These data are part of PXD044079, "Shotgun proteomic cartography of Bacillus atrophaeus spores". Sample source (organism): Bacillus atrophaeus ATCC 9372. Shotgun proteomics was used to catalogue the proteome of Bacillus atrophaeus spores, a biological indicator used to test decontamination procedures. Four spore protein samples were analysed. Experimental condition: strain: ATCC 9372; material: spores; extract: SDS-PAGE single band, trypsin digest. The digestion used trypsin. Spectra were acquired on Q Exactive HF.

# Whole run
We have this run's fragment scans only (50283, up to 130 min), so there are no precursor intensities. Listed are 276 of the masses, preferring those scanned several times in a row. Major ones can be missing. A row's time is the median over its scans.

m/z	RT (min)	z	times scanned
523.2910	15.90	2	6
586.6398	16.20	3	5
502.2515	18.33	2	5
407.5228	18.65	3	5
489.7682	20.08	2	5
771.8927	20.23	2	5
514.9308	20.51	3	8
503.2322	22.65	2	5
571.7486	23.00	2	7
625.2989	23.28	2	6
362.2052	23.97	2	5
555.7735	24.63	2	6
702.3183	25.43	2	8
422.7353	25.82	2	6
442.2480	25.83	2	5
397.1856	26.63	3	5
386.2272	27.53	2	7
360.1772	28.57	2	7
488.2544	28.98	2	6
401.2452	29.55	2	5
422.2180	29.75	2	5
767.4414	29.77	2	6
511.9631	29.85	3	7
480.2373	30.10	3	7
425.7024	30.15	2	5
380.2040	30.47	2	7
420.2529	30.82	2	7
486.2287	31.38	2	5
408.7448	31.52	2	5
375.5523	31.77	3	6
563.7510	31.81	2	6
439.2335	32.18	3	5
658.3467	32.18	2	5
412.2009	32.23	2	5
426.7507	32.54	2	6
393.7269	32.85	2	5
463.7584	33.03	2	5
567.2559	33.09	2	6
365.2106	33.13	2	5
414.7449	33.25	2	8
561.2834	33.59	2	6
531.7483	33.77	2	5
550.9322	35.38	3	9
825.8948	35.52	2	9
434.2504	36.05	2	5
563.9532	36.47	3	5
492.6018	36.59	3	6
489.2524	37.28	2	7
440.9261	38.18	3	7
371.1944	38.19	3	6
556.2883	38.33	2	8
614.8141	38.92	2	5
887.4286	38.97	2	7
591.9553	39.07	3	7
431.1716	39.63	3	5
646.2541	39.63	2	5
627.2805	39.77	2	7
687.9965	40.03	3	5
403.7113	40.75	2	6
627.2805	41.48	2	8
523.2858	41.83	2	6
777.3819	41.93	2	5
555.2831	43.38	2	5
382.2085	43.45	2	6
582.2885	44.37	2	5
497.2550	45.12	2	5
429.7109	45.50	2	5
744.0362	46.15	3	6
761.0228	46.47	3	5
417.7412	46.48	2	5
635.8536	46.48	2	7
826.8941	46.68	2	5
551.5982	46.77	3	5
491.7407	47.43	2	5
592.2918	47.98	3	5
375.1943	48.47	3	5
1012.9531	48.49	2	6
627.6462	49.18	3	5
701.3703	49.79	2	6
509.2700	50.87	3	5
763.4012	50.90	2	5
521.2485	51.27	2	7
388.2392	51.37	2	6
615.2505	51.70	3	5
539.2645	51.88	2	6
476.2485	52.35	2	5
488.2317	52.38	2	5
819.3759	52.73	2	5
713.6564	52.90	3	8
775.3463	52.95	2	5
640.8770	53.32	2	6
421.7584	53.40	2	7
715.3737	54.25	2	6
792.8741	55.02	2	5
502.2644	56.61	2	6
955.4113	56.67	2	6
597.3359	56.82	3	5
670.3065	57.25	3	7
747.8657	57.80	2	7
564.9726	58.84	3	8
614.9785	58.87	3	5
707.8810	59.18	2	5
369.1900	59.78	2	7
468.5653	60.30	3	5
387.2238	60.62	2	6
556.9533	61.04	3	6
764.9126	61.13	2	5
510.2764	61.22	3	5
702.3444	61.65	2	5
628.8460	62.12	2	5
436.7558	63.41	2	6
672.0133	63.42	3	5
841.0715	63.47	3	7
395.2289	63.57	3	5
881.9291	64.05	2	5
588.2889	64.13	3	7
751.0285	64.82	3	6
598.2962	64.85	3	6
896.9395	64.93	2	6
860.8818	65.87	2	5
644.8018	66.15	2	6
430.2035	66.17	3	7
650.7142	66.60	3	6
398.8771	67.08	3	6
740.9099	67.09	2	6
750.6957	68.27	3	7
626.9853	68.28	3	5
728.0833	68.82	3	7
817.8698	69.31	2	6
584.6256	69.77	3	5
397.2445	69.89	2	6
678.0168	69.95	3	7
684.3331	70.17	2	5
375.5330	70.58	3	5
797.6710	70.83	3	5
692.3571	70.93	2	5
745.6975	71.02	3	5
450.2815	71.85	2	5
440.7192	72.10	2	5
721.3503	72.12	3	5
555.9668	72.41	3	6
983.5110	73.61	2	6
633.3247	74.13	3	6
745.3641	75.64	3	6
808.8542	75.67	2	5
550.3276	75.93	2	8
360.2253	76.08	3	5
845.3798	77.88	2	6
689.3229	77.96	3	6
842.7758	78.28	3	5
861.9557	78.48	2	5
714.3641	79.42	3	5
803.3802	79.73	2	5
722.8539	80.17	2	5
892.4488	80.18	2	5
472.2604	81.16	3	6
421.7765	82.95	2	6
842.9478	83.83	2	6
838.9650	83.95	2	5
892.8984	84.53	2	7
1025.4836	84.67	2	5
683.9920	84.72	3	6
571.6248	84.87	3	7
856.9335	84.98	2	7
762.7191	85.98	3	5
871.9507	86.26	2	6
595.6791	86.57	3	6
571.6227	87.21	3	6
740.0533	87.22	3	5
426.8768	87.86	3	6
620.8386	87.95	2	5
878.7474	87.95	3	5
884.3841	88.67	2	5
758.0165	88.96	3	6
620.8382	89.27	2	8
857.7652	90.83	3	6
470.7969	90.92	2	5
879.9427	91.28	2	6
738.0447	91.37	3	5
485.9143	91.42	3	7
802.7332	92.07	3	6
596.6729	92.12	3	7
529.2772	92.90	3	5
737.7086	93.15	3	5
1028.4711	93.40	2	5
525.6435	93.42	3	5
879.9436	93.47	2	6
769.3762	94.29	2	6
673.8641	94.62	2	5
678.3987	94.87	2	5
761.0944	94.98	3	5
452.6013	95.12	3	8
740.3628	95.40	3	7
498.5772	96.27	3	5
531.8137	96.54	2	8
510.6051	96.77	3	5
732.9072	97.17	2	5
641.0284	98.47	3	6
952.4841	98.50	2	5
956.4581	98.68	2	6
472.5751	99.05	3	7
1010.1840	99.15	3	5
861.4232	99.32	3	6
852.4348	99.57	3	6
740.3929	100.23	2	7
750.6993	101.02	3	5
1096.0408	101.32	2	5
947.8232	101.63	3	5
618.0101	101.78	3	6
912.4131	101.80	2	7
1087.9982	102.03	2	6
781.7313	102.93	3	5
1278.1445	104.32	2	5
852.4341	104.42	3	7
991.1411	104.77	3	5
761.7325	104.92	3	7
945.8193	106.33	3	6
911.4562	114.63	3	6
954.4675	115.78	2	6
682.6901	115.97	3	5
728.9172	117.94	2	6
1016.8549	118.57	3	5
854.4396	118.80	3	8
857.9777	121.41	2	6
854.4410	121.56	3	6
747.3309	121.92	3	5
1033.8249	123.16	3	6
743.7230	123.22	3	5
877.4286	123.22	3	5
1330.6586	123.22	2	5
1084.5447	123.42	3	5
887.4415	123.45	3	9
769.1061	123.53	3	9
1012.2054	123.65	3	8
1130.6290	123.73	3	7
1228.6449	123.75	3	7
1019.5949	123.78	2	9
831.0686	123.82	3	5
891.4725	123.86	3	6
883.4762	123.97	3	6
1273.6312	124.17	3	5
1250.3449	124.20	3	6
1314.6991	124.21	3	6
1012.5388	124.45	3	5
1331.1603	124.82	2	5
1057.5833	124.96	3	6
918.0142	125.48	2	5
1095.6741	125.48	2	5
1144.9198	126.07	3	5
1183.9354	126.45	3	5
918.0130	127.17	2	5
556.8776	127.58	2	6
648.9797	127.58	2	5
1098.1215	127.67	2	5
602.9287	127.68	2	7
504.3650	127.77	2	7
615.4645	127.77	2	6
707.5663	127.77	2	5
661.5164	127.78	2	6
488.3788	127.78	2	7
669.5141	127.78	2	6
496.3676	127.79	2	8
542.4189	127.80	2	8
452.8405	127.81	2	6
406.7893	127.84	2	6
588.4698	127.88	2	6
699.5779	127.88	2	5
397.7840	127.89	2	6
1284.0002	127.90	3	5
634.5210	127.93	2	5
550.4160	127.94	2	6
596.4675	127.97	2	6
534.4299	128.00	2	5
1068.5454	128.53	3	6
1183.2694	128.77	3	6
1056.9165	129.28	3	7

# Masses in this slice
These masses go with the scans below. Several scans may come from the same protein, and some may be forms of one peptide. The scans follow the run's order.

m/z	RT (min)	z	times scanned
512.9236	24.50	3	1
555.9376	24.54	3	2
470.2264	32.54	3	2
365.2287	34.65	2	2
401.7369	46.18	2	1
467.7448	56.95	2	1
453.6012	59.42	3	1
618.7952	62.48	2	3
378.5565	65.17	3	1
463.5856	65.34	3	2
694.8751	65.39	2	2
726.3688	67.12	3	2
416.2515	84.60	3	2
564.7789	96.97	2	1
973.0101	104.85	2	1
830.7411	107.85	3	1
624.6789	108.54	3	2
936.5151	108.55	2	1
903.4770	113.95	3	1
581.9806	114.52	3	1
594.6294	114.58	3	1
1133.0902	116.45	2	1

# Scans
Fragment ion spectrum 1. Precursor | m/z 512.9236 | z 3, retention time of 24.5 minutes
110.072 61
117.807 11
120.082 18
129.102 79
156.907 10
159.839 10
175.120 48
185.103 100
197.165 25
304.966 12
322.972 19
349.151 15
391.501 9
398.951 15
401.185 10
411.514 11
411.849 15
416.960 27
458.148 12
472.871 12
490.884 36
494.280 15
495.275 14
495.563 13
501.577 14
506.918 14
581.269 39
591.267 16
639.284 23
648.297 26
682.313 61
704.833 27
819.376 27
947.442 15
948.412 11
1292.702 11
Peaks accounted for: 175.120 y1 +R, 581.269 y4 +EYN, 682.313 y5 +T, 819.376 y6 +H, 947.442 y7 +Q, 591.267 y9++ +SF, 648.297 y10++ +N, 704.833 y11++ +I, 401.185 y6-H2O++, 639.284 y10-H2O++, 506.918 precursor-H2O+++, 349.151 int NSF, 110.072 immonium H, 120.082 immonium F
Ranked matches:
1. KINSFQHTEYNR	firm
From: Beta-ketoacyl synthase (BATR1942_00930, A0ABM9SYB9)

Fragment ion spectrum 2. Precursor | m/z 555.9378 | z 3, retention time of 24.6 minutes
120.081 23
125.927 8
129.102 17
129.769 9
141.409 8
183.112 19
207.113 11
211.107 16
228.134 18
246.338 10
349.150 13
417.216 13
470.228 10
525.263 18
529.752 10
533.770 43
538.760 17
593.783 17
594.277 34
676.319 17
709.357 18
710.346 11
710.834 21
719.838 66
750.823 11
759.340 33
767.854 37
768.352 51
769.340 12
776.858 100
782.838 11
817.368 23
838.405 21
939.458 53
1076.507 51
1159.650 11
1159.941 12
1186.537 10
Peaks accounted for: 709.357 y5, 838.405 y6 +E, 939.458 y7 +T, 470.228 y7++, 1076.507 y8 +H, 538.760 y8++, 676.319 y10++ +FQ, 719.838 y11++ +S, 776.858 y12++ +N, 228.134 b2 +IN, 129.102 y1-H2O, 529.752 y8-H2O++, 593.783 y9-H2O++, 594.277 y9-NH3++, 710.834 y11-H2O++, 767.854 y12-H2O++, 768.352 y12-NH3++, 211.107 b2-NH3, 349.150 int NSF, 120.081 immonium F
Ranked matches:
1. INSFQHTEYNREK	firm
From: Beta-ketoacyl synthase (BATR1942_00930, A0ABM9SYB9)

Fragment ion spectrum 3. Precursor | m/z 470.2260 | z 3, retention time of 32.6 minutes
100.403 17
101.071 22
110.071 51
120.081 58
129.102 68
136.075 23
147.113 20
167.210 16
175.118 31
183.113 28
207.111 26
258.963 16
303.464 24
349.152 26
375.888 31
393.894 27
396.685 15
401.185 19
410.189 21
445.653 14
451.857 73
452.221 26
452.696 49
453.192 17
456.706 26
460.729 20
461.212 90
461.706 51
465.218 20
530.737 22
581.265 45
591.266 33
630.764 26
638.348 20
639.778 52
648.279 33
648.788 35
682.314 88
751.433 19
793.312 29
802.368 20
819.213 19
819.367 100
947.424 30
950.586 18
Compared with scan 1, the neutral mass is about 128.09 Da lighter. The peaks in common include scan 1's y1, y4, y5, y6, y7 and y9++.
Peaks accounted for: 175.118 y1 +R, 452.221 y3 +YN, 581.265 y4 +E, 682.314 y5 +T, 819.367 y6 +H, 410.189 y6++, 947.424 y7 +Q, 591.266 y9++ +SF, 648.279 y10++ +N, 401.185 y6-H2O++, 465.218 y7-H2O++, 639.778 y10-NH3++, 101.071 immonium Q, 110.071 immonium H, 120.081 immonium F, 136.075 immonium Y
Ranked matches:
1. INSFQHTEYNR	firm
From: Beta-ketoacyl synthase (BATR1942_00930, A0ABM9SYB9)

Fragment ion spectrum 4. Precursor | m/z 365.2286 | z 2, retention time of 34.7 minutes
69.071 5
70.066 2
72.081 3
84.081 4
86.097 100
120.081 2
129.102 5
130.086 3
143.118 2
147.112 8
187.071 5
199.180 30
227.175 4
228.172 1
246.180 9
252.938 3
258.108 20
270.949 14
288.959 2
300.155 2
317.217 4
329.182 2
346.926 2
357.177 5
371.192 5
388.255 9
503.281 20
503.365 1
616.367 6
Peaks accounted for: 147.112 y1 +K, 246.180 y2 +V, 317.217 y3 +A, 388.255 y4 +A, 503.281 y5 +D, 616.367 y6 +I, 227.175 b2 +II, 129.102 y1-H2O, 130.086 y1-NH3, 228.172 y2-H2O, 199.180 a2, 187.071 int DA, 258.108 int DAA, 300.155 int IDA, 357.177 int DAAV, 371.192 int IDAA, 72.081 immonium V, 84.081 immonium K-NH3, 86.097 immonium L/I
Ranked matches:
1. IIDAAVK	firm
From: Oxidoreductase (BATR1942_14725, A0ABM5M1E2)

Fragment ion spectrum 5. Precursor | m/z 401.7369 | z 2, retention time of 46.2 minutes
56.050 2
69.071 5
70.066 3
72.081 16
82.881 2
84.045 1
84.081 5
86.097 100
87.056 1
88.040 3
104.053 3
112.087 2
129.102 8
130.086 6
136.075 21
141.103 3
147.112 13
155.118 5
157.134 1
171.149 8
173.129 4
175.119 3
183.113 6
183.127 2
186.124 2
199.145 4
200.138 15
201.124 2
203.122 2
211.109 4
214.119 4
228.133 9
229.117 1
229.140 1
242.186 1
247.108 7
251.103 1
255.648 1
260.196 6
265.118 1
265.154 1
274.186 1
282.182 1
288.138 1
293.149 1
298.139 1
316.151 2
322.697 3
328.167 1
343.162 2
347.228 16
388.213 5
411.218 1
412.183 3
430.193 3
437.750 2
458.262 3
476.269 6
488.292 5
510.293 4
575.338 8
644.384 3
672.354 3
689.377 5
Peaks accounted for: 147.112 y1 +K, 260.196 y2 +I, 347.228 y3 +S, 476.269 y4 +E, 575.338 y5 +V, 689.377 y6 +N, 228.133 b2 +IN, 129.102 y1-H2O, 130.086 y1-NH3, 242.186 y2-H2O, 458.262 y4-H2O, 672.354 y6-NH3, 211.109 b2-NH3, 200.138 a2, 173.129 int SI-CO, 183.113 int SI-H2O, 186.124 int NV-CO, 201.124 int SI, 214.119 int NV, 229.117 int VE, 298.139 int VES-H2O, 316.151 int VES, 343.162 int NVE, 430.193 int NVES, 72.081 immonium V, 84.045 immonium E-H2O, 84.081 immonium K-NH3, 86.097 immonium L/I, 87.056 immonium N
Ranked matches:
1. INVESIK	firm
From: Beta-ketoacyl synthase (BATR1942_00930, A0ABM9SYB9)

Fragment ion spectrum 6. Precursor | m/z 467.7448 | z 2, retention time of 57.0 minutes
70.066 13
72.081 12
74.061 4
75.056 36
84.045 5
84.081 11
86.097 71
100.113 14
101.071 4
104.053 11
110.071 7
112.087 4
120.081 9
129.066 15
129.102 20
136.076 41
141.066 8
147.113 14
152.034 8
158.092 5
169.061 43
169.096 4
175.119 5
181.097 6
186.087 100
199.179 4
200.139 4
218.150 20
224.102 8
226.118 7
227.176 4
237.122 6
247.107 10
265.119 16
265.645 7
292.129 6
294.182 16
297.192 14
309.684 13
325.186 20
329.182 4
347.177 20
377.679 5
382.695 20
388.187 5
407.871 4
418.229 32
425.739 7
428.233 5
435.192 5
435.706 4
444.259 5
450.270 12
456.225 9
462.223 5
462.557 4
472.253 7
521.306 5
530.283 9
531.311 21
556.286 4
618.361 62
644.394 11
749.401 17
Peaks accounted for: 147.113 y1 +K, 294.182 y2 +F, 450.270 y4 +GV, 521.306 y5 +A, 618.361 y6 +P, 309.684 y6++, 749.401 y7 +M, 186.087 b2 +GQ, 129.102 y1-H2O, 169.061 b2-NH3, 158.092 a2, 226.118 int PAG, 325.186 int PAGV, 472.253 int PAGVF, 70.066 immonium P, 72.081 immonium V, 84.045 immonium Q-NH3, 84.081 immonium K-NH3, 101.071 immonium Q, 104.053 immonium M, 120.081 immonium F
Ranked matches:
1. GQMPAGVFK	firm
From: Menaquinol:cytochrome c reductase cytochrome c subunit (BATR1942_09140, A0ABM5LYE8)

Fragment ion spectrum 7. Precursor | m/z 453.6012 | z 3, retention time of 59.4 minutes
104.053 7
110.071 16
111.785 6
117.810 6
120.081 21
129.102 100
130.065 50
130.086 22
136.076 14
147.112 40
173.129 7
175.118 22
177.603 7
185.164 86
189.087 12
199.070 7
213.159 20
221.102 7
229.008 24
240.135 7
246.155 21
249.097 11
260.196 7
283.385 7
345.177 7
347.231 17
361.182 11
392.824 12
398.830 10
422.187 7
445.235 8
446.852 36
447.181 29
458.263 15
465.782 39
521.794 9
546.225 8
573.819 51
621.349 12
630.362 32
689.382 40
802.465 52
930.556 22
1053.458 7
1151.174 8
Compared with scan 5, the neutral mass is about 556.32 Da heavier. Recurring here: that scan's y1, y2, y3 and y6.
Peaks accounted for: 147.112 y1 +K, 260.196 y2 +I, 347.231 y3 +S, 689.382 y6 +NVE, 802.465 y7 +I, 930.556 y8 +K, 465.782 y8++, 573.819 y10++ +SE, 630.362 y11++ +L, 213.159 b2 +VL, 129.102 y1-H2O, 130.086 y1-NH3, 458.263 y4-H2O, 521.794 y9-NH3++, 621.349 y11-H2O++, 185.164 a2, 345.177 int SEK
Ranked matches:
1. VLSEKINVESIK	firm
From: Beta-ketoacyl synthase (BATR1942_00930, A0ABM9SYB9)

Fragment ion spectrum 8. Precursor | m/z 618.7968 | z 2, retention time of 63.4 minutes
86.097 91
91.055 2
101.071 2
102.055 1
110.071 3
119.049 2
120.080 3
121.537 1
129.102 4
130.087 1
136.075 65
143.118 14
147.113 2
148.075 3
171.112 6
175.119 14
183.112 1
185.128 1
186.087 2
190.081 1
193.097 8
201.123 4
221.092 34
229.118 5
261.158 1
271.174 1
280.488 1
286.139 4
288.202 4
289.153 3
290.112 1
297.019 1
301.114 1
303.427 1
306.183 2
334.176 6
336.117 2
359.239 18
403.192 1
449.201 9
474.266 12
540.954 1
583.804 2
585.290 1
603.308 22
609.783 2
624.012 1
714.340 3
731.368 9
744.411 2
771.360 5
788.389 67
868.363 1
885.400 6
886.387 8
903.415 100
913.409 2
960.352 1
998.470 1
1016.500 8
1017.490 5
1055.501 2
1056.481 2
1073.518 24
Peaks accounted for: 175.119 y1 +R, 288.202 y2 +L, 359.239 y3 +A, 474.266 y4 +D, 603.308 y5 +E, 731.368 y6 +Q, 788.389 y7 +G, 903.415 y8 +D, 1016.500 y9 +I, 1073.518 y10 +G, 221.092 b2 +YG, 334.176 b3 +I, 449.201 b4 +D, 271.174 y2-NH3, 714.340 y6-NH3, 771.360 y7-NH3, 885.400 y8-H2O, 886.387 y8-NH3, 1055.501 y10-H2O, 193.097 a2, 306.183 a3, 143.118 int GI-CO, 171.112 int GI, 185.128 int AL, 186.087 int GQ, 201.123 int ID-CO, 229.118 int ID, 286.139 int GID, 301.114 int DGQ, 86.097 immonium L/I, 101.071 immonium Q, 102.055 immonium E, 136.075 immonium Y
Ranked matches:
1. YGIDGQEDALR	firm
From: Oxidoreductase (BATR1942_14725, A0ABM5M1E2)

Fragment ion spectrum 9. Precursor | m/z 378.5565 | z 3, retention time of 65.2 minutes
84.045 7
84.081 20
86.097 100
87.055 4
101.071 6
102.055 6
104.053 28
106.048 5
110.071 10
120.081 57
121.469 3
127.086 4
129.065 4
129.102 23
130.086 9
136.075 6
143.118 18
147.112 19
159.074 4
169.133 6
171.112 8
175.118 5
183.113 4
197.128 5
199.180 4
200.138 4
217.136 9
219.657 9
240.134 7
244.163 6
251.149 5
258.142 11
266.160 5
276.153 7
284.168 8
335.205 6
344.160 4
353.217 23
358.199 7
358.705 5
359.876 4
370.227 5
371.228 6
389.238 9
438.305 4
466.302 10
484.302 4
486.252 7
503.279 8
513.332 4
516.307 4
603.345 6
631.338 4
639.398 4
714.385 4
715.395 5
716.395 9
Peaks accounted for: 147.112 y1 +K, 276.153 y2 +E, 389.238 y3 +L, 503.279 y4 +N, 258.142 b2 +EK, 371.228 b3 +I, 484.302 b4 +I, 129.102 y1-H2O, 130.086 y1-NH3, 486.252 y4-NH3, 240.134 b2-H2O, 353.217 b3-H2O, 466.302 b4-H2O, 102.055 a1, 84.045 immonium E-H2O, 84.081 immonium K-NH3, 86.097 immonium L/I, 87.055 immonium N, 120.081 immonium F
Ranked matches:
1. EKIIFNLEK	firm
From: Beta-ketoacyl synthase (BATR1942_00930, A0ABM9SYB9)

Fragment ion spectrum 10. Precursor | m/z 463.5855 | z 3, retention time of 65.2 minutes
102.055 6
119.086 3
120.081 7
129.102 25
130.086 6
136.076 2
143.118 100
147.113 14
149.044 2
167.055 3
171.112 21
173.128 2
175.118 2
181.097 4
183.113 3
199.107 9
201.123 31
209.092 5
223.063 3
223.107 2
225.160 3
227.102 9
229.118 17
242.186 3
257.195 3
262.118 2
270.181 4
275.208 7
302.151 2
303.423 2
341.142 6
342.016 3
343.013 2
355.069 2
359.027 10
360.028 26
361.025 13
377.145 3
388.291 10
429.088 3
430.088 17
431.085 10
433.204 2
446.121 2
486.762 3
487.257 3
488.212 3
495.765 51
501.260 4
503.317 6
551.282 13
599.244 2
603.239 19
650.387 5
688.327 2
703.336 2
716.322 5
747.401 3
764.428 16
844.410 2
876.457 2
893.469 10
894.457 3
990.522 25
Peaks accounted for: 147.113 y1 +K, 275.208 y2 +K, 388.291 y3 +I, 503.317 y4 +D, 650.387 y5 +F, 764.428 y6 +N, 893.469 y7 +E, 990.522 y8 +P, 495.765 y8++, 171.112 b2 +GI, 270.181 b3 +V, 129.102 y1-H2O, 130.086 y1-NH3, 257.195 y2-H2O, 747.401 y6-NH3, 486.762 y8-H2O++, 487.257 y8-NH3++, 551.282 y9-H2O++, 143.118 a2, 242.186 a3, 199.107 int EP-CO, 201.123 int VE-CO, 209.092 int EP-H2O, 227.102 int EP, 229.118 int VE, 262.118 int NF, 377.145 int NFD, 488.212 int PENF, 603.239 int PENFD, 716.322 int PENFDI, 102.055 immonium E, 120.081 immonium F
Ranked matches:
1. GIVEPENFDIKK	firm
From: Beta-ketoacyl synthase (BATR1942_00930, A0ABM9SYB9)

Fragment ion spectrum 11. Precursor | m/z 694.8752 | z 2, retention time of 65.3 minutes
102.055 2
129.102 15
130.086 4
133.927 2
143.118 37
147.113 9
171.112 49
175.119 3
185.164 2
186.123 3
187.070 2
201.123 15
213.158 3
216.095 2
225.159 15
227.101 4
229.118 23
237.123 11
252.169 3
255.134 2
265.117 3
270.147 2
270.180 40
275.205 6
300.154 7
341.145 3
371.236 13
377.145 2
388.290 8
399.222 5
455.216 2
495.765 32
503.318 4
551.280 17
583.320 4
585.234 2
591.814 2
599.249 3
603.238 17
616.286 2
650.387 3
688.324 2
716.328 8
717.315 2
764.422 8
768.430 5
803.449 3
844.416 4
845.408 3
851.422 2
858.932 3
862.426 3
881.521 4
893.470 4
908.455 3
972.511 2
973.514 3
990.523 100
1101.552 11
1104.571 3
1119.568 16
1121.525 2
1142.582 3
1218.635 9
The same neutral mass as scan 10, at another charge and at about the same time. Recurring here: that scan's y2, y3, y4, y5, y6, y7, y8 and y8++.
Peaks accounted for: 147.113 y1 +K, 275.205 y2 +K, 388.290 y3 +I, 503.318 y4 +D, 650.387 y5 +F, 764.422 y6 +N, 893.470 y7 +E, 990.523 y8 +P, 495.765 y8++, 1119.568 y9 +E, 1218.635 y10 +V, 171.112 b2 +GI, 270.180 b3 +V, 399.222 b4 +E, 129.102 y1-H2O, 130.086 y1-NH3, 972.511 y8-H2O, 1101.552 y9-H2O, 551.280 y9-H2O++, 252.169 b3-H2O, 143.118 a2, 201.123 int VE-CO, 227.101 int EP, 229.118 int VE, 341.145 int PEN, 377.145 int NFD, 455.216 int VEPE, 603.238 int PENFD, 716.328 int PENFDI, 102.055 immonium E
Ranked matches:
1. GIVEPENFDIKK	firm
From: Beta-ketoacyl synthase (BATR1942_00930, A0ABM9SYB9)
Likely interfering peptide: LVEHPSIAEAGVIGKPDPVR/3 at m/z 695.39, with 175.119 y1, 213.158 b2, 371.236 y3, 583.320 y5, 768.430 y7, 881.521 y8, 1104.571 b11

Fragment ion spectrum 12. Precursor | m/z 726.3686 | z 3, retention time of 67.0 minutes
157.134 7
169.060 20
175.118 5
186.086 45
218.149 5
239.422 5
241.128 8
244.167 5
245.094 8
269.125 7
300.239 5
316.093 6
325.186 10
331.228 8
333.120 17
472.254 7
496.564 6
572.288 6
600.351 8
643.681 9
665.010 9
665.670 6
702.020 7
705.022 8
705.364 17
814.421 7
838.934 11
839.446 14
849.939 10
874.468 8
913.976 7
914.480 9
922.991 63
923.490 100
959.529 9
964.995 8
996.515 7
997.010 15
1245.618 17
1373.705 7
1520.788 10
Peaks accounted for: 218.149 y2 +AK, 331.228 y3 +L, 959.529 y8, 1245.618 y11 +GND, 1373.705 y12 +K, 1520.788 y13 +F, 838.934 y15++ +GV, 874.468 y16++ +A, 922.991 y17++ +P, 996.515 y18++ +M[Oxidation], 186.086 b2 +GQ, 333.120 b3 +M[Oxidation], 572.288 y5-NH3, 814.421 y7-NH3, 913.976 y17-H2O++, 914.480 y17-NH3++, 169.060 b2-NH3, 269.125 b3-CH4SO, 316.093 b3-NH3, 245.094 int M[Oxidation]P, 325.186 int PAGV, 472.254 int PAGVF, 600.351 int PAGVFK, 923.490 y17++ isotope, 997.010 y18++ isotope
Ranked matches:
1. GQM[Oxidation]PAGVFKGNDKELEELAK	firm
From: Menaquinol:cytochrome c reductase cytochrome c subunit (BATR1942_09140, A0ABM5LYE8)

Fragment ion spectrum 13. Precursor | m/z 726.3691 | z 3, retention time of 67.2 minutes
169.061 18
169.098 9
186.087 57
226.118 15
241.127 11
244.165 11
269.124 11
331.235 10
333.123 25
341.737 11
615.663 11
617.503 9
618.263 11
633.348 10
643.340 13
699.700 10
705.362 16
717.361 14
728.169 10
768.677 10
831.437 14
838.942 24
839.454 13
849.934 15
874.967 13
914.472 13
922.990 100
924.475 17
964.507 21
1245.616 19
Same precursor as scan 12 and at about the same time. Recurring here: scan 12's b2, b3, y3, y11, y15++ and y17++.
Peaks accounted for: 331.235 y3 +LAK, 831.437 y7, 1245.616 y11, 838.942 y15++, 922.990 y17++ +PA, 615.663 y17+++, 186.087 b2 +GQ, 333.123 b3 +M[Oxidation], 169.061 b2-NH3, 269.124 b3-CH4SO, 914.472 b9-H2O, 169.098 int PA, 226.118 int PAG
Ranked matches:
1. GQM[Oxidation]PAGVFKGNDKELEELAK	good
From: Menaquinol:cytochrome c reductase cytochrome c subunit (BATR1942_09140, A0ABM5LYE8)

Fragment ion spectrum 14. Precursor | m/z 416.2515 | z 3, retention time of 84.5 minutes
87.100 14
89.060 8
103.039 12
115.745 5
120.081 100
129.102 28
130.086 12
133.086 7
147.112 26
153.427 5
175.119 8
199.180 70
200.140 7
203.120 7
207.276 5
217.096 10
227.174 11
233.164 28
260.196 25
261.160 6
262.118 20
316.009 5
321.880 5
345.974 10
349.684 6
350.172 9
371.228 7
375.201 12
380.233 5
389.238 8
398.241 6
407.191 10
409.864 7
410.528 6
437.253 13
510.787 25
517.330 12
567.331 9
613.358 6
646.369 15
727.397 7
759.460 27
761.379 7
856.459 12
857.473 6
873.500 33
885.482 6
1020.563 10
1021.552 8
Peaks accounted for: 147.112 y1 +K, 260.196 y2 +L, 389.238 y3 +E, 517.330 y4 +K, 646.369 y5 +E, 759.460 y6 +L, 380.233 y6++, 873.500 y7 +N, 437.253 y7++, 1020.563 y8 +F, 510.787 y8++, 567.331 y9++ +I, 227.174 b2 +II, 129.102 y1-H2O, 130.086 y1-NH3, 371.228 y3-H2O, 199.180 a2, 233.164 int IF-CO, 261.160 int IF, 262.118 int FN, 375.201 int IFN, 120.081 immonium F
Ranked matches:
1. IIFNLEKELK	firm
From: Beta-ketoacyl synthase (BATR1942_00930, A0ABM9SYB9)

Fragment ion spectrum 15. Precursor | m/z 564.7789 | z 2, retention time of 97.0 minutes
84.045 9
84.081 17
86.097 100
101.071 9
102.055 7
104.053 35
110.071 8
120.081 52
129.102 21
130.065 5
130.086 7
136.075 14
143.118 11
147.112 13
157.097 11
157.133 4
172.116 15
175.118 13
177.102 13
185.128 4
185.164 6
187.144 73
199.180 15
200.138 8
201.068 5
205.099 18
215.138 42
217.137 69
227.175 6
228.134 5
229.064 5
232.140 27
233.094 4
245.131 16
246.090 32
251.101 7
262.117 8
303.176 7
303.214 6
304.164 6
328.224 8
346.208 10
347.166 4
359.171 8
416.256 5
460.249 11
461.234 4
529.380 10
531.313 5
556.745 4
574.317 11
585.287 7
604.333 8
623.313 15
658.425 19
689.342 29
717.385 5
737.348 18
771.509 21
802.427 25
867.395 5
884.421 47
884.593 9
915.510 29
Peaks accounted for: 175.118 y1 +R, 232.140 y2 +G, 347.166 y3 +D, 460.249 y4 +L, 623.313 y5 +Y, 737.348 y6 +N, 884.421 y7 +F, 245.131 b2 +MI, 867.395 y7-NH3, 217.137 a2, 262.117 int FN, 86.097 immonium L/I, 104.053 immonium M, 120.081 immonium F, 136.075 immonium Y
Ranked matches:
1. MIFNYLDGR	firm
From: Beta-ketoacyl synthase (BATR1942_00930, A0ABM9SYB9)
Likely interfering peptide: TLLIDLDGAAK/2 at m/z 565.33, with 147.112 y1, 215.138 b2, 328.224 b3, 346.208 y4, 461.234 y5, 574.317 y6, 689.342 y7, 802.427 y8, 915.510 y9

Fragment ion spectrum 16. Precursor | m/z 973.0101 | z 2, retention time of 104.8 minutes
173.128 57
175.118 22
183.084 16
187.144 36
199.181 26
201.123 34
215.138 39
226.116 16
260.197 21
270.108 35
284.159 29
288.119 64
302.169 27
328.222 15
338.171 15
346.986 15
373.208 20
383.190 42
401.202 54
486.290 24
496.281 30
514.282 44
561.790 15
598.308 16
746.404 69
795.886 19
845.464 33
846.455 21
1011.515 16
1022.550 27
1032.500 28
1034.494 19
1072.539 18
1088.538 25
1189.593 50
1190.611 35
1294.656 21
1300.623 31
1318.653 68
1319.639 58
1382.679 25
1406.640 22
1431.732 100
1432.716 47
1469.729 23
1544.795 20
Peaks accounted for: 260.197 y2 +LK, 746.404 y7, 845.464 y8 +V, 1088.538 y10 +NE, 1189.593 y11 +T, 1318.653 y12 +E, 1431.732 y13 +I, 1544.795 y14 +I, 288.119 b3 +GET, 401.202 b4 +L, 514.282 b5 +I, 1300.623 y12-H2O, 270.108 b3-H2O, 383.190 b4-H2O, 496.281 b5-H2O, 373.208 a4, 486.290 a5, 173.128 int SI-CO, 187.144 int TL-CO, 201.123 int SI, 215.138 int TL, 328.222 int TLI
Ranked matches:
1. GETLIIETNEVGNDSILK	firm
From: Beta-ketoacyl synthase (BATR1942_00930, A0ABM9SYB9)

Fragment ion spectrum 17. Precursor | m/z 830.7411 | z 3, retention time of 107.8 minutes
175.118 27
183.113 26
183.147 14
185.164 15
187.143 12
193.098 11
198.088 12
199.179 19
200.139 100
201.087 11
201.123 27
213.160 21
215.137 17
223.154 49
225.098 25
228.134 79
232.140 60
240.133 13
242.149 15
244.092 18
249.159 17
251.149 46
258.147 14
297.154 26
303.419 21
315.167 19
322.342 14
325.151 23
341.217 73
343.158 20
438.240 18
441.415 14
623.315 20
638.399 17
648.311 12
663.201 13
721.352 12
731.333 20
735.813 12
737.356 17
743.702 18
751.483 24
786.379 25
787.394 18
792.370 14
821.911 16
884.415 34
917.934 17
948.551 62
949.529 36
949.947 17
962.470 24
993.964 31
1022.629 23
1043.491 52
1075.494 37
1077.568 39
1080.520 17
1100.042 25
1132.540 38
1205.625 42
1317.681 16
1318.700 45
Compared with scan 15, the neutral mass is about 1361.66 Da heavier. Shared peaks include scan 15's y1, y2, y5, y6 and y7.
Peaks accounted for: 175.118 y1 +R, 232.140 y2 +G, 623.315 y5 +YLD, 737.356 y6 +N, 884.415 y7 +F, 993.964 y17++, 1075.494 y18++ +Y, 228.134 b2 +NL, 341.217 b3 +I, 200.139 a2, 343.158 int LND
Ranked matches:
1. NLIYGSNNLNDKM[Oxidation]IFNYLDGR	good
From: Beta-ketoacyl synthase (BATR1942_00930, A0ABM9SYB9)

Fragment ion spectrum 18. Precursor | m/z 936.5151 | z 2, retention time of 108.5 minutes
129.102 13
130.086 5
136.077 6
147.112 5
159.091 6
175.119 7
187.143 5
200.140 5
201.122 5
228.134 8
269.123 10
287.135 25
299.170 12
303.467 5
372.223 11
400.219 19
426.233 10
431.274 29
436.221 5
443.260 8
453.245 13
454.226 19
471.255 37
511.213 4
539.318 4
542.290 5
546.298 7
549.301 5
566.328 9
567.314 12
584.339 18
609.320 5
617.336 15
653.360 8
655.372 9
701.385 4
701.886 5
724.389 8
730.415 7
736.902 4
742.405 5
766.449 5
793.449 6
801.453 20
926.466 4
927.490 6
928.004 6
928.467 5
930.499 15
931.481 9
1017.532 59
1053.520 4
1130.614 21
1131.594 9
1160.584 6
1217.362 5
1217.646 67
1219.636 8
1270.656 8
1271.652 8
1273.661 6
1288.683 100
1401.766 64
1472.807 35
Peaks accounted for: 147.112 y1 +K, 431.274 y4 +AGR, 546.298 y5 +D, 617.336 y6 +A, 730.415 y7 +I, 801.453 y8 +A, 930.499 y9 +E, 1017.532 y10 +S, 1130.614 y11 +I, 1217.646 y12 +S, 609.320 y12++, 1288.683 y13 +A, 1401.766 y14 +I, 701.385 y14++, 1472.807 y15 +A, 736.902 y15++, 793.449 y16++ +L, 287.135 b3 +ATN, 400.219 b4 +L, 471.255 b5 +A, 584.339 b6 +I, 655.372 b7 +A, 742.405 b8 +S, 129.102 y1-H2O, 130.086 y1-NH3, 1271.652 y13-NH3, 269.123 b3-H2O, 453.245 b5-H2O, 454.226 b5-NH3, 566.328 b6-H2O, 567.314 b6-NH3, 724.389 b8-H2O, 372.223 a4, 443.260 a5, 928.004 precursor-NH3++, 200.140 int NL-CO, 201.122 int SI, 228.134 int NL, 299.170 int NLA, 701.886 y14++ isotope
Ranked matches:
1. ATNLAIASISEAIADAGRK	firm
From: Beta-ketoacyl synthase (BATR1942_00930, A0ABM9SYB9)

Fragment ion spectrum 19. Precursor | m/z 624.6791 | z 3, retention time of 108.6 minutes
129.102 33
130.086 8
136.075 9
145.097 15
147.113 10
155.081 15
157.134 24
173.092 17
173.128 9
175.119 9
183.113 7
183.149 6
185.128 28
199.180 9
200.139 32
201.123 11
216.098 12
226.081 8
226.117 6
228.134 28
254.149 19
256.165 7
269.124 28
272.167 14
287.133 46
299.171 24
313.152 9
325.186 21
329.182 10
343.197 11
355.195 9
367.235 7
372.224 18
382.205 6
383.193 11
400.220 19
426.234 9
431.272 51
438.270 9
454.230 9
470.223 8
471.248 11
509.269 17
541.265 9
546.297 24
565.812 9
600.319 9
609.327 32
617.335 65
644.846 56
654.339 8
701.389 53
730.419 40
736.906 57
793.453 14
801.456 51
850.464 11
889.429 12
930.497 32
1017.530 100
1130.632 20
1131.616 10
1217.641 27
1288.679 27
The same neutral mass as scan 18, at another charge and at about the same time. Recurring here: that scan's y9, y10, y12, y12++, y13, y14++, y15++ and y16++.
Peaks accounted for: 147.113 y1 +K, 431.272 y4 +AGR, 546.297 y5 +D, 617.335 y6 +A, 730.419 y7 +I, 801.456 y8 +A, 930.497 y9 +E, 1017.530 y10 +S, 509.269 y10++, 565.812 y11++ +I, 1217.641 y12 +S, 609.327 y12++, 1288.679 y13 +A, 644.846 y13++, 701.389 y14++ +I, 736.906 y15++ +A, 793.453 y16++ +L, 850.464 y17++ +N, 173.092 b2 +AT, 287.133 b3 +N, 400.220 b4 +L, 129.102 y1-H2O, 130.086 y1-NH3, 155.081 b2-H2O, 269.124 b3-H2O, 382.205 b4-H2O, 383.193 b4-NH3, 454.230 b5-NH3, 145.097 a2, 372.224 a4, 157.134 int LA-CO, 173.128 int SI-CO, 183.113 int SI-H2O, 185.128 int LA, 200.139 int NL-CO, 201.123 int SI, 216.098 int TN, 228.134 int NL, 256.165 int AIA, 299.171 int NLA, 329.182 int TNL, 343.197 int AIAS
Ranked matches:
1. ATNLAIASISEAIADAGRK	firm
From: Beta-ketoacyl synthase (BATR1942_00930, A0ABM9SYB9)

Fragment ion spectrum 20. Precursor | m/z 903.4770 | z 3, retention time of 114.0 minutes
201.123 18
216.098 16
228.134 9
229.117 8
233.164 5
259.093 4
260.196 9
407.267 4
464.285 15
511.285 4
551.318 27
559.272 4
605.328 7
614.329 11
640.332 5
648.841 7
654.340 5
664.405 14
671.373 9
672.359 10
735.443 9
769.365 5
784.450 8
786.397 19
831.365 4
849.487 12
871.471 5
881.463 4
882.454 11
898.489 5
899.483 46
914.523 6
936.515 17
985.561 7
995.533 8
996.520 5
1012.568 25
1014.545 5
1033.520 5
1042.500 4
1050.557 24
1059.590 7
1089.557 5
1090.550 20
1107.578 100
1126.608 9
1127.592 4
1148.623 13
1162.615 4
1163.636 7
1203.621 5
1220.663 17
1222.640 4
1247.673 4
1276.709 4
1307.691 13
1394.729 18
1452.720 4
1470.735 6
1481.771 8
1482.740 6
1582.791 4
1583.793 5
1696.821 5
Peaks accounted for: 260.196 y2 +LK, 407.267 y3 +F, 464.285 y4 +G, 551.318 y5 +S, 664.405 y6 +L, 735.443 y7 +A, 849.487 y8 +N, 936.515 y9 +S, 1050.557 y10 +N, 1107.578 y11 +G, 1220.663 y12 +I, 1307.691 y13 +S, 654.340 y13++, 1394.729 y14 +S, 1481.771 y15 +S, 1582.791 y16 +T, 1696.821 y17 +N, 229.117 b2 +DI, 559.272 b5 +SKD, 672.359 b6 +L, 786.397 b7 +N, 899.483 b8 +I, 1012.568 b9 +I, 1126.608 b10 +N, 614.329 b11++ +T, 1033.520 y10-NH3, 1089.557 y11-H2O, 1090.550 y11-NH3, 1203.621 y12-NH3, 769.365 b7-NH3, 881.463 b8-H2O, 882.454 b8-NH3, 995.533 b9-NH3, 605.328 b11-H2O++, 648.841 b12-H2O++, 1470.735 b14-H2O, 201.123 a2, 216.098 int NT, 228.134 int LN, 1583.793 y16 isotope
Ranked matches:
1. DISKDLNIINTSSSIGNSNALSGFLK	firm
From: Beta-ketoacyl synthase (BATR1942_00930, A0ABM9SYB9)

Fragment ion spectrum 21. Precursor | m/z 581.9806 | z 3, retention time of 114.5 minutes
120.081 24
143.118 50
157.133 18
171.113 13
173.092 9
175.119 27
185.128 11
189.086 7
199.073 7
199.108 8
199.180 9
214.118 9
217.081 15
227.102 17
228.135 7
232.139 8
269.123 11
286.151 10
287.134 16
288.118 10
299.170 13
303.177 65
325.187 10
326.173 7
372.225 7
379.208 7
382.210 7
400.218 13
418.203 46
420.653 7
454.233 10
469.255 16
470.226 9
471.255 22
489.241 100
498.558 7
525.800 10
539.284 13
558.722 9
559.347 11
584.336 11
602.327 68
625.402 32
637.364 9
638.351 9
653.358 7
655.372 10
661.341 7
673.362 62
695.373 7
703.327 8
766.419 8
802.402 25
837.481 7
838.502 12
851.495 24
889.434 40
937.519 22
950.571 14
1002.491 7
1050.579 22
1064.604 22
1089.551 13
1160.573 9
Compared with scan 19, the neutral mass is about 128.10 Da lighter. Shared peaks include that scan's b2, b3 and b4. Shifted by that mass: scan 19's y4 to 303.177 (y3 here), y5 to 418.203 (y4 here), y6 to 489.241 (y5 here), y7 to 602.327 (y6 here), y8 to 673.362 (y7 here).
Peaks accounted for: 175.119 y1 +R, 232.139 y2 +G, 303.177 y3 +A, 418.203 y4 +D, 489.241 y5 +A, 602.327 y6 +I, 673.362 y7 +A, 802.402 y8 +E, 889.434 y9 +S, 1089.551 y11 +SI, 1160.573 y12 +A, 173.092 b2 +AT, 287.134 b3 +N, 400.218 b4 +L, 471.255 b5 +A, 584.336 b6 +I, 655.372 b7 +A, 286.151 y3-NH3, 269.123 b3-H2O, 382.210 b4-H2O, 454.233 b5-NH3, 637.364 b7-H2O, 638.351 b7-NH3, 837.481 b9-H2O, 372.225 a4, 157.133 int LA-CO, 185.128 int LA, 189.086 int SE-CO, 217.081 int SE, 228.135 int NL, 288.118 int SEA, 299.170 int NLA
Ranked matches:
1. ATNLAIASISEAIADAGR	firm
From: Beta-ketoacyl synthase (BATR1942_00930, A0ABM9SYB9)

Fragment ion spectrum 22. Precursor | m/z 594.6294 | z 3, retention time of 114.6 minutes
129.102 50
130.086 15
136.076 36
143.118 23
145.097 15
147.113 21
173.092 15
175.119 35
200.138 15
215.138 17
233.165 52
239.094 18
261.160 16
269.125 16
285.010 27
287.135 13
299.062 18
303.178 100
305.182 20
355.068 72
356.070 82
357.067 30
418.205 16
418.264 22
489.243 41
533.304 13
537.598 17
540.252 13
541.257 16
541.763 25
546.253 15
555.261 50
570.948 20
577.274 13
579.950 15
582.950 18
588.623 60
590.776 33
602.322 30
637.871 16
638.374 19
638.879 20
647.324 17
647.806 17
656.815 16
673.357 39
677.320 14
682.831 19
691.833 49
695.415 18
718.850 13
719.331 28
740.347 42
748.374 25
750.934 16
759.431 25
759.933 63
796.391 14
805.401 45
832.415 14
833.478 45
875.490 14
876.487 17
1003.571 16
Relative to scan 21, this peptide measures about 37.95 Da heavier. Shared peaks include that scan's b2, b3, y1, y3, y4, y5, y6 and y7.
Peaks accounted for: 175.119 y1 +R, 303.178 y3 +AG, 418.205 y4 +D, 489.243 y5 +A, 602.322 y6 +I, 673.357 y7 +A, 691.833 y14++, 748.374 y15++ +L, 805.401 y16++ +N, 570.948 y17+++ +T, 173.092 b2 +AT, 287.135 b3 +N, 647.806 y13-NH3++, 682.831 y14-H2O++, 796.391 y16-H2O++, 269.125 b3-H2O, 145.097 a2, 588.623 precursor-H2O+++
Ranked matches:
1. ATNLAIASISEAIADAGR with a calcium ion in place of two protons (+37.947 Da) (unlocalised)	good
From: Beta-ketoacyl synthase (BATR1942_00930, A0ABM9SYB9)

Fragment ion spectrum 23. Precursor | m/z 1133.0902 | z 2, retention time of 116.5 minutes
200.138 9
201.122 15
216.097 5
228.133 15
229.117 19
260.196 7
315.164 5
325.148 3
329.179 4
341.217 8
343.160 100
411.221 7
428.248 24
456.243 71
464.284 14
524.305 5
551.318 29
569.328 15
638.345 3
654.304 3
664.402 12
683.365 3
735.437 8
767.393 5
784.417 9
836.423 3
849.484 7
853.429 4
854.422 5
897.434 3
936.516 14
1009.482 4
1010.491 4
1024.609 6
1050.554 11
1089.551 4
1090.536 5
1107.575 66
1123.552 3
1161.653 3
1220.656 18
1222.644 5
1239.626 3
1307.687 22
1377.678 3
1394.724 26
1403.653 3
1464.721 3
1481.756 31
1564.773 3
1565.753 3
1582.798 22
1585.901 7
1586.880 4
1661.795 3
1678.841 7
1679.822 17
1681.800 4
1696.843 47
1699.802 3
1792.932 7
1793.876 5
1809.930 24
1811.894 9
Relative to scan 20, this peptide measures about 443.24 Da lighter. The peaks in common include scan 20's y10, y11, y12, y13, y14, y15, y16 and y17. Moved by the same mass: scan 20's b7 to 343.160 (b3 here), b8 to 456.243 (b4 here), b9 to 569.328 (b5 here), b10 to 683.365 (b6 here).
Peaks accounted for: 260.196 y2 +LK, 464.284 y4 +GF, 551.318 y5 +S, 664.402 y6 +L, 735.437 y7 +A, 849.484 y8 +N, 936.516 y9 +S, 1050.554 y10 +N, 1107.575 y11 +G, 1220.656 y12 +I, 1307.687 y13 +S, 1394.724 y14 +S, 1481.756 y15 +S, 1582.798 y16 +T, 1696.843 y17 +N, 1809.930 y18 +I, 229.117 b2 +DL, 343.160 b3 +N, 456.243 b4 +I, 569.328 b5 +I, 683.365 b6 +N, 784.417 b7 +T, 1464.721 y15-NH3, 1564.773 y16-H2O, 1678.841 y17-H2O, 1679.822 y17-NH3, 325.148 b3-H2O, 767.393 b7-NH3, 853.429 b8-H2O, 854.422 b8-NH3, 201.122 a2, 315.164 a3, 428.248 a4, 200.138 int LN-CO, 216.097 int NT, 228.133 int LN, 329.179 int INT, 341.217 int LNI
Ranked matches:
1. DLNIINTSSSIGNSNALSGFLK	firm
From: Beta-ketoacyl synthase (BATR1942_00930, A0ABM9SYB9)

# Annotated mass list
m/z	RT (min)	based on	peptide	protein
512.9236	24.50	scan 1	KINSFQHTEYNR	Beta-ketoacyl synthase (A0ABM9SYB9)
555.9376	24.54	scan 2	INSFQHTEYNREK	Beta-ketoacyl synthase (A0ABM9SYB9)
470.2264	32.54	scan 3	INSFQHTEYNR	Beta-ketoacyl synthase (A0ABM9SYB9)
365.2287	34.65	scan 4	IIDAAVK	Oxidoreductase (A0ABM5M1E2)
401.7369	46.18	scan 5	INVESIK	Beta-ketoacyl synthase (A0ABM9SYB9)
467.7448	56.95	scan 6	GQMPAGVFK	Menaquinol:cytochrome c reductase cytochrome c subunit (A0ABM5LYE8)
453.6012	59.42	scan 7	VLSEKINVESIK	Beta-ketoacyl synthase (A0ABM9SYB9)
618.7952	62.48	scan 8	YGIDGQEDALR	Oxidoreductase (A0ABM5M1E2)
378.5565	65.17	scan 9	EKIIFNLEK	Beta-ketoacyl synthase (A0ABM9SYB9)
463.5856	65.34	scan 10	GIVEPENFDIKK	Beta-ketoacyl synthase (A0ABM9SYB9)
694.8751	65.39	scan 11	GIVEPENFDIKK	Beta-ketoacyl synthase (A0ABM9SYB9)
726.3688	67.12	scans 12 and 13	GQM[Oxidation]PAGVFKGNDKELEELAK	Menaquinol:cytochrome c reductase cytochrome c subunit (A0ABM5LYE8)
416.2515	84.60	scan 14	IIFNLEKELK	Beta-ketoacyl synthase (A0ABM9SYB9)
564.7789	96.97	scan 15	MIFNYLDGR	Beta-ketoacyl synthase (A0ABM9SYB9)
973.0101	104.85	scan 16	GETLIIETNEVGNDSILK	Beta-ketoacyl synthase (A0ABM9SYB9)
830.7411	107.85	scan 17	NLIYGSNNLNDKM[Oxidation]IFNYLDGR	Beta-ketoacyl synthase (A0ABM9SYB9)
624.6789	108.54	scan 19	ATNLAIASISEAIADAGRK	Beta-ketoacyl synthase (A0ABM9SYB9)
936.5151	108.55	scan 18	ATNLAIASISEAIADAGRK	Beta-ketoacyl synthase (A0ABM9SYB9)
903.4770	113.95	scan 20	DISKDLNIINTSSSIGNSNALSGFLK	Beta-ketoacyl synthase (A0ABM9SYB9)
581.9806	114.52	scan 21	ATNLAIASISEAIADAGR	Beta-ketoacyl synthase (A0ABM9SYB9)
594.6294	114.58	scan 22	ATNLAIASISEAIADAGR, carrying a calcium ion in place of two protons (+37.947 Da) at an undetermined site	Beta-ketoacyl synthase (A0ABM9SYB9)
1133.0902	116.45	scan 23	DLNIINTSSSIGNSNALSGFLK	Beta-ketoacyl synthase (A0ABM9SYB9)

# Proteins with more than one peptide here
- Scans 1, 2, 3, 5, 7, 9, 10, 11, 14, 15, 16, 17, 18, 19, 20, 21, 22 and 23: 15 peptides of Beta-ketoacyl synthase (BATR1942_00930, A0ABM9SYB9). These scans cover residues 9-20, 27-38, 51-69, 209-232, 238-284 and 293-310 of its 313 residues.
- Scans 4 and 8: 2 peptides of Oxidoreductase (BATR1942_14725, A0ABM5M1E2). These scans cover residues 249-259 and 330-336 of its 348 residues.
- Scans 6, 12 and 13: 2 peptides of Menaquinol:cytochrome c reductase cytochrome c subunit (BATR1942_09140, A0ABM5LYE8). These scans cover residues 228-247 of its 255 residues.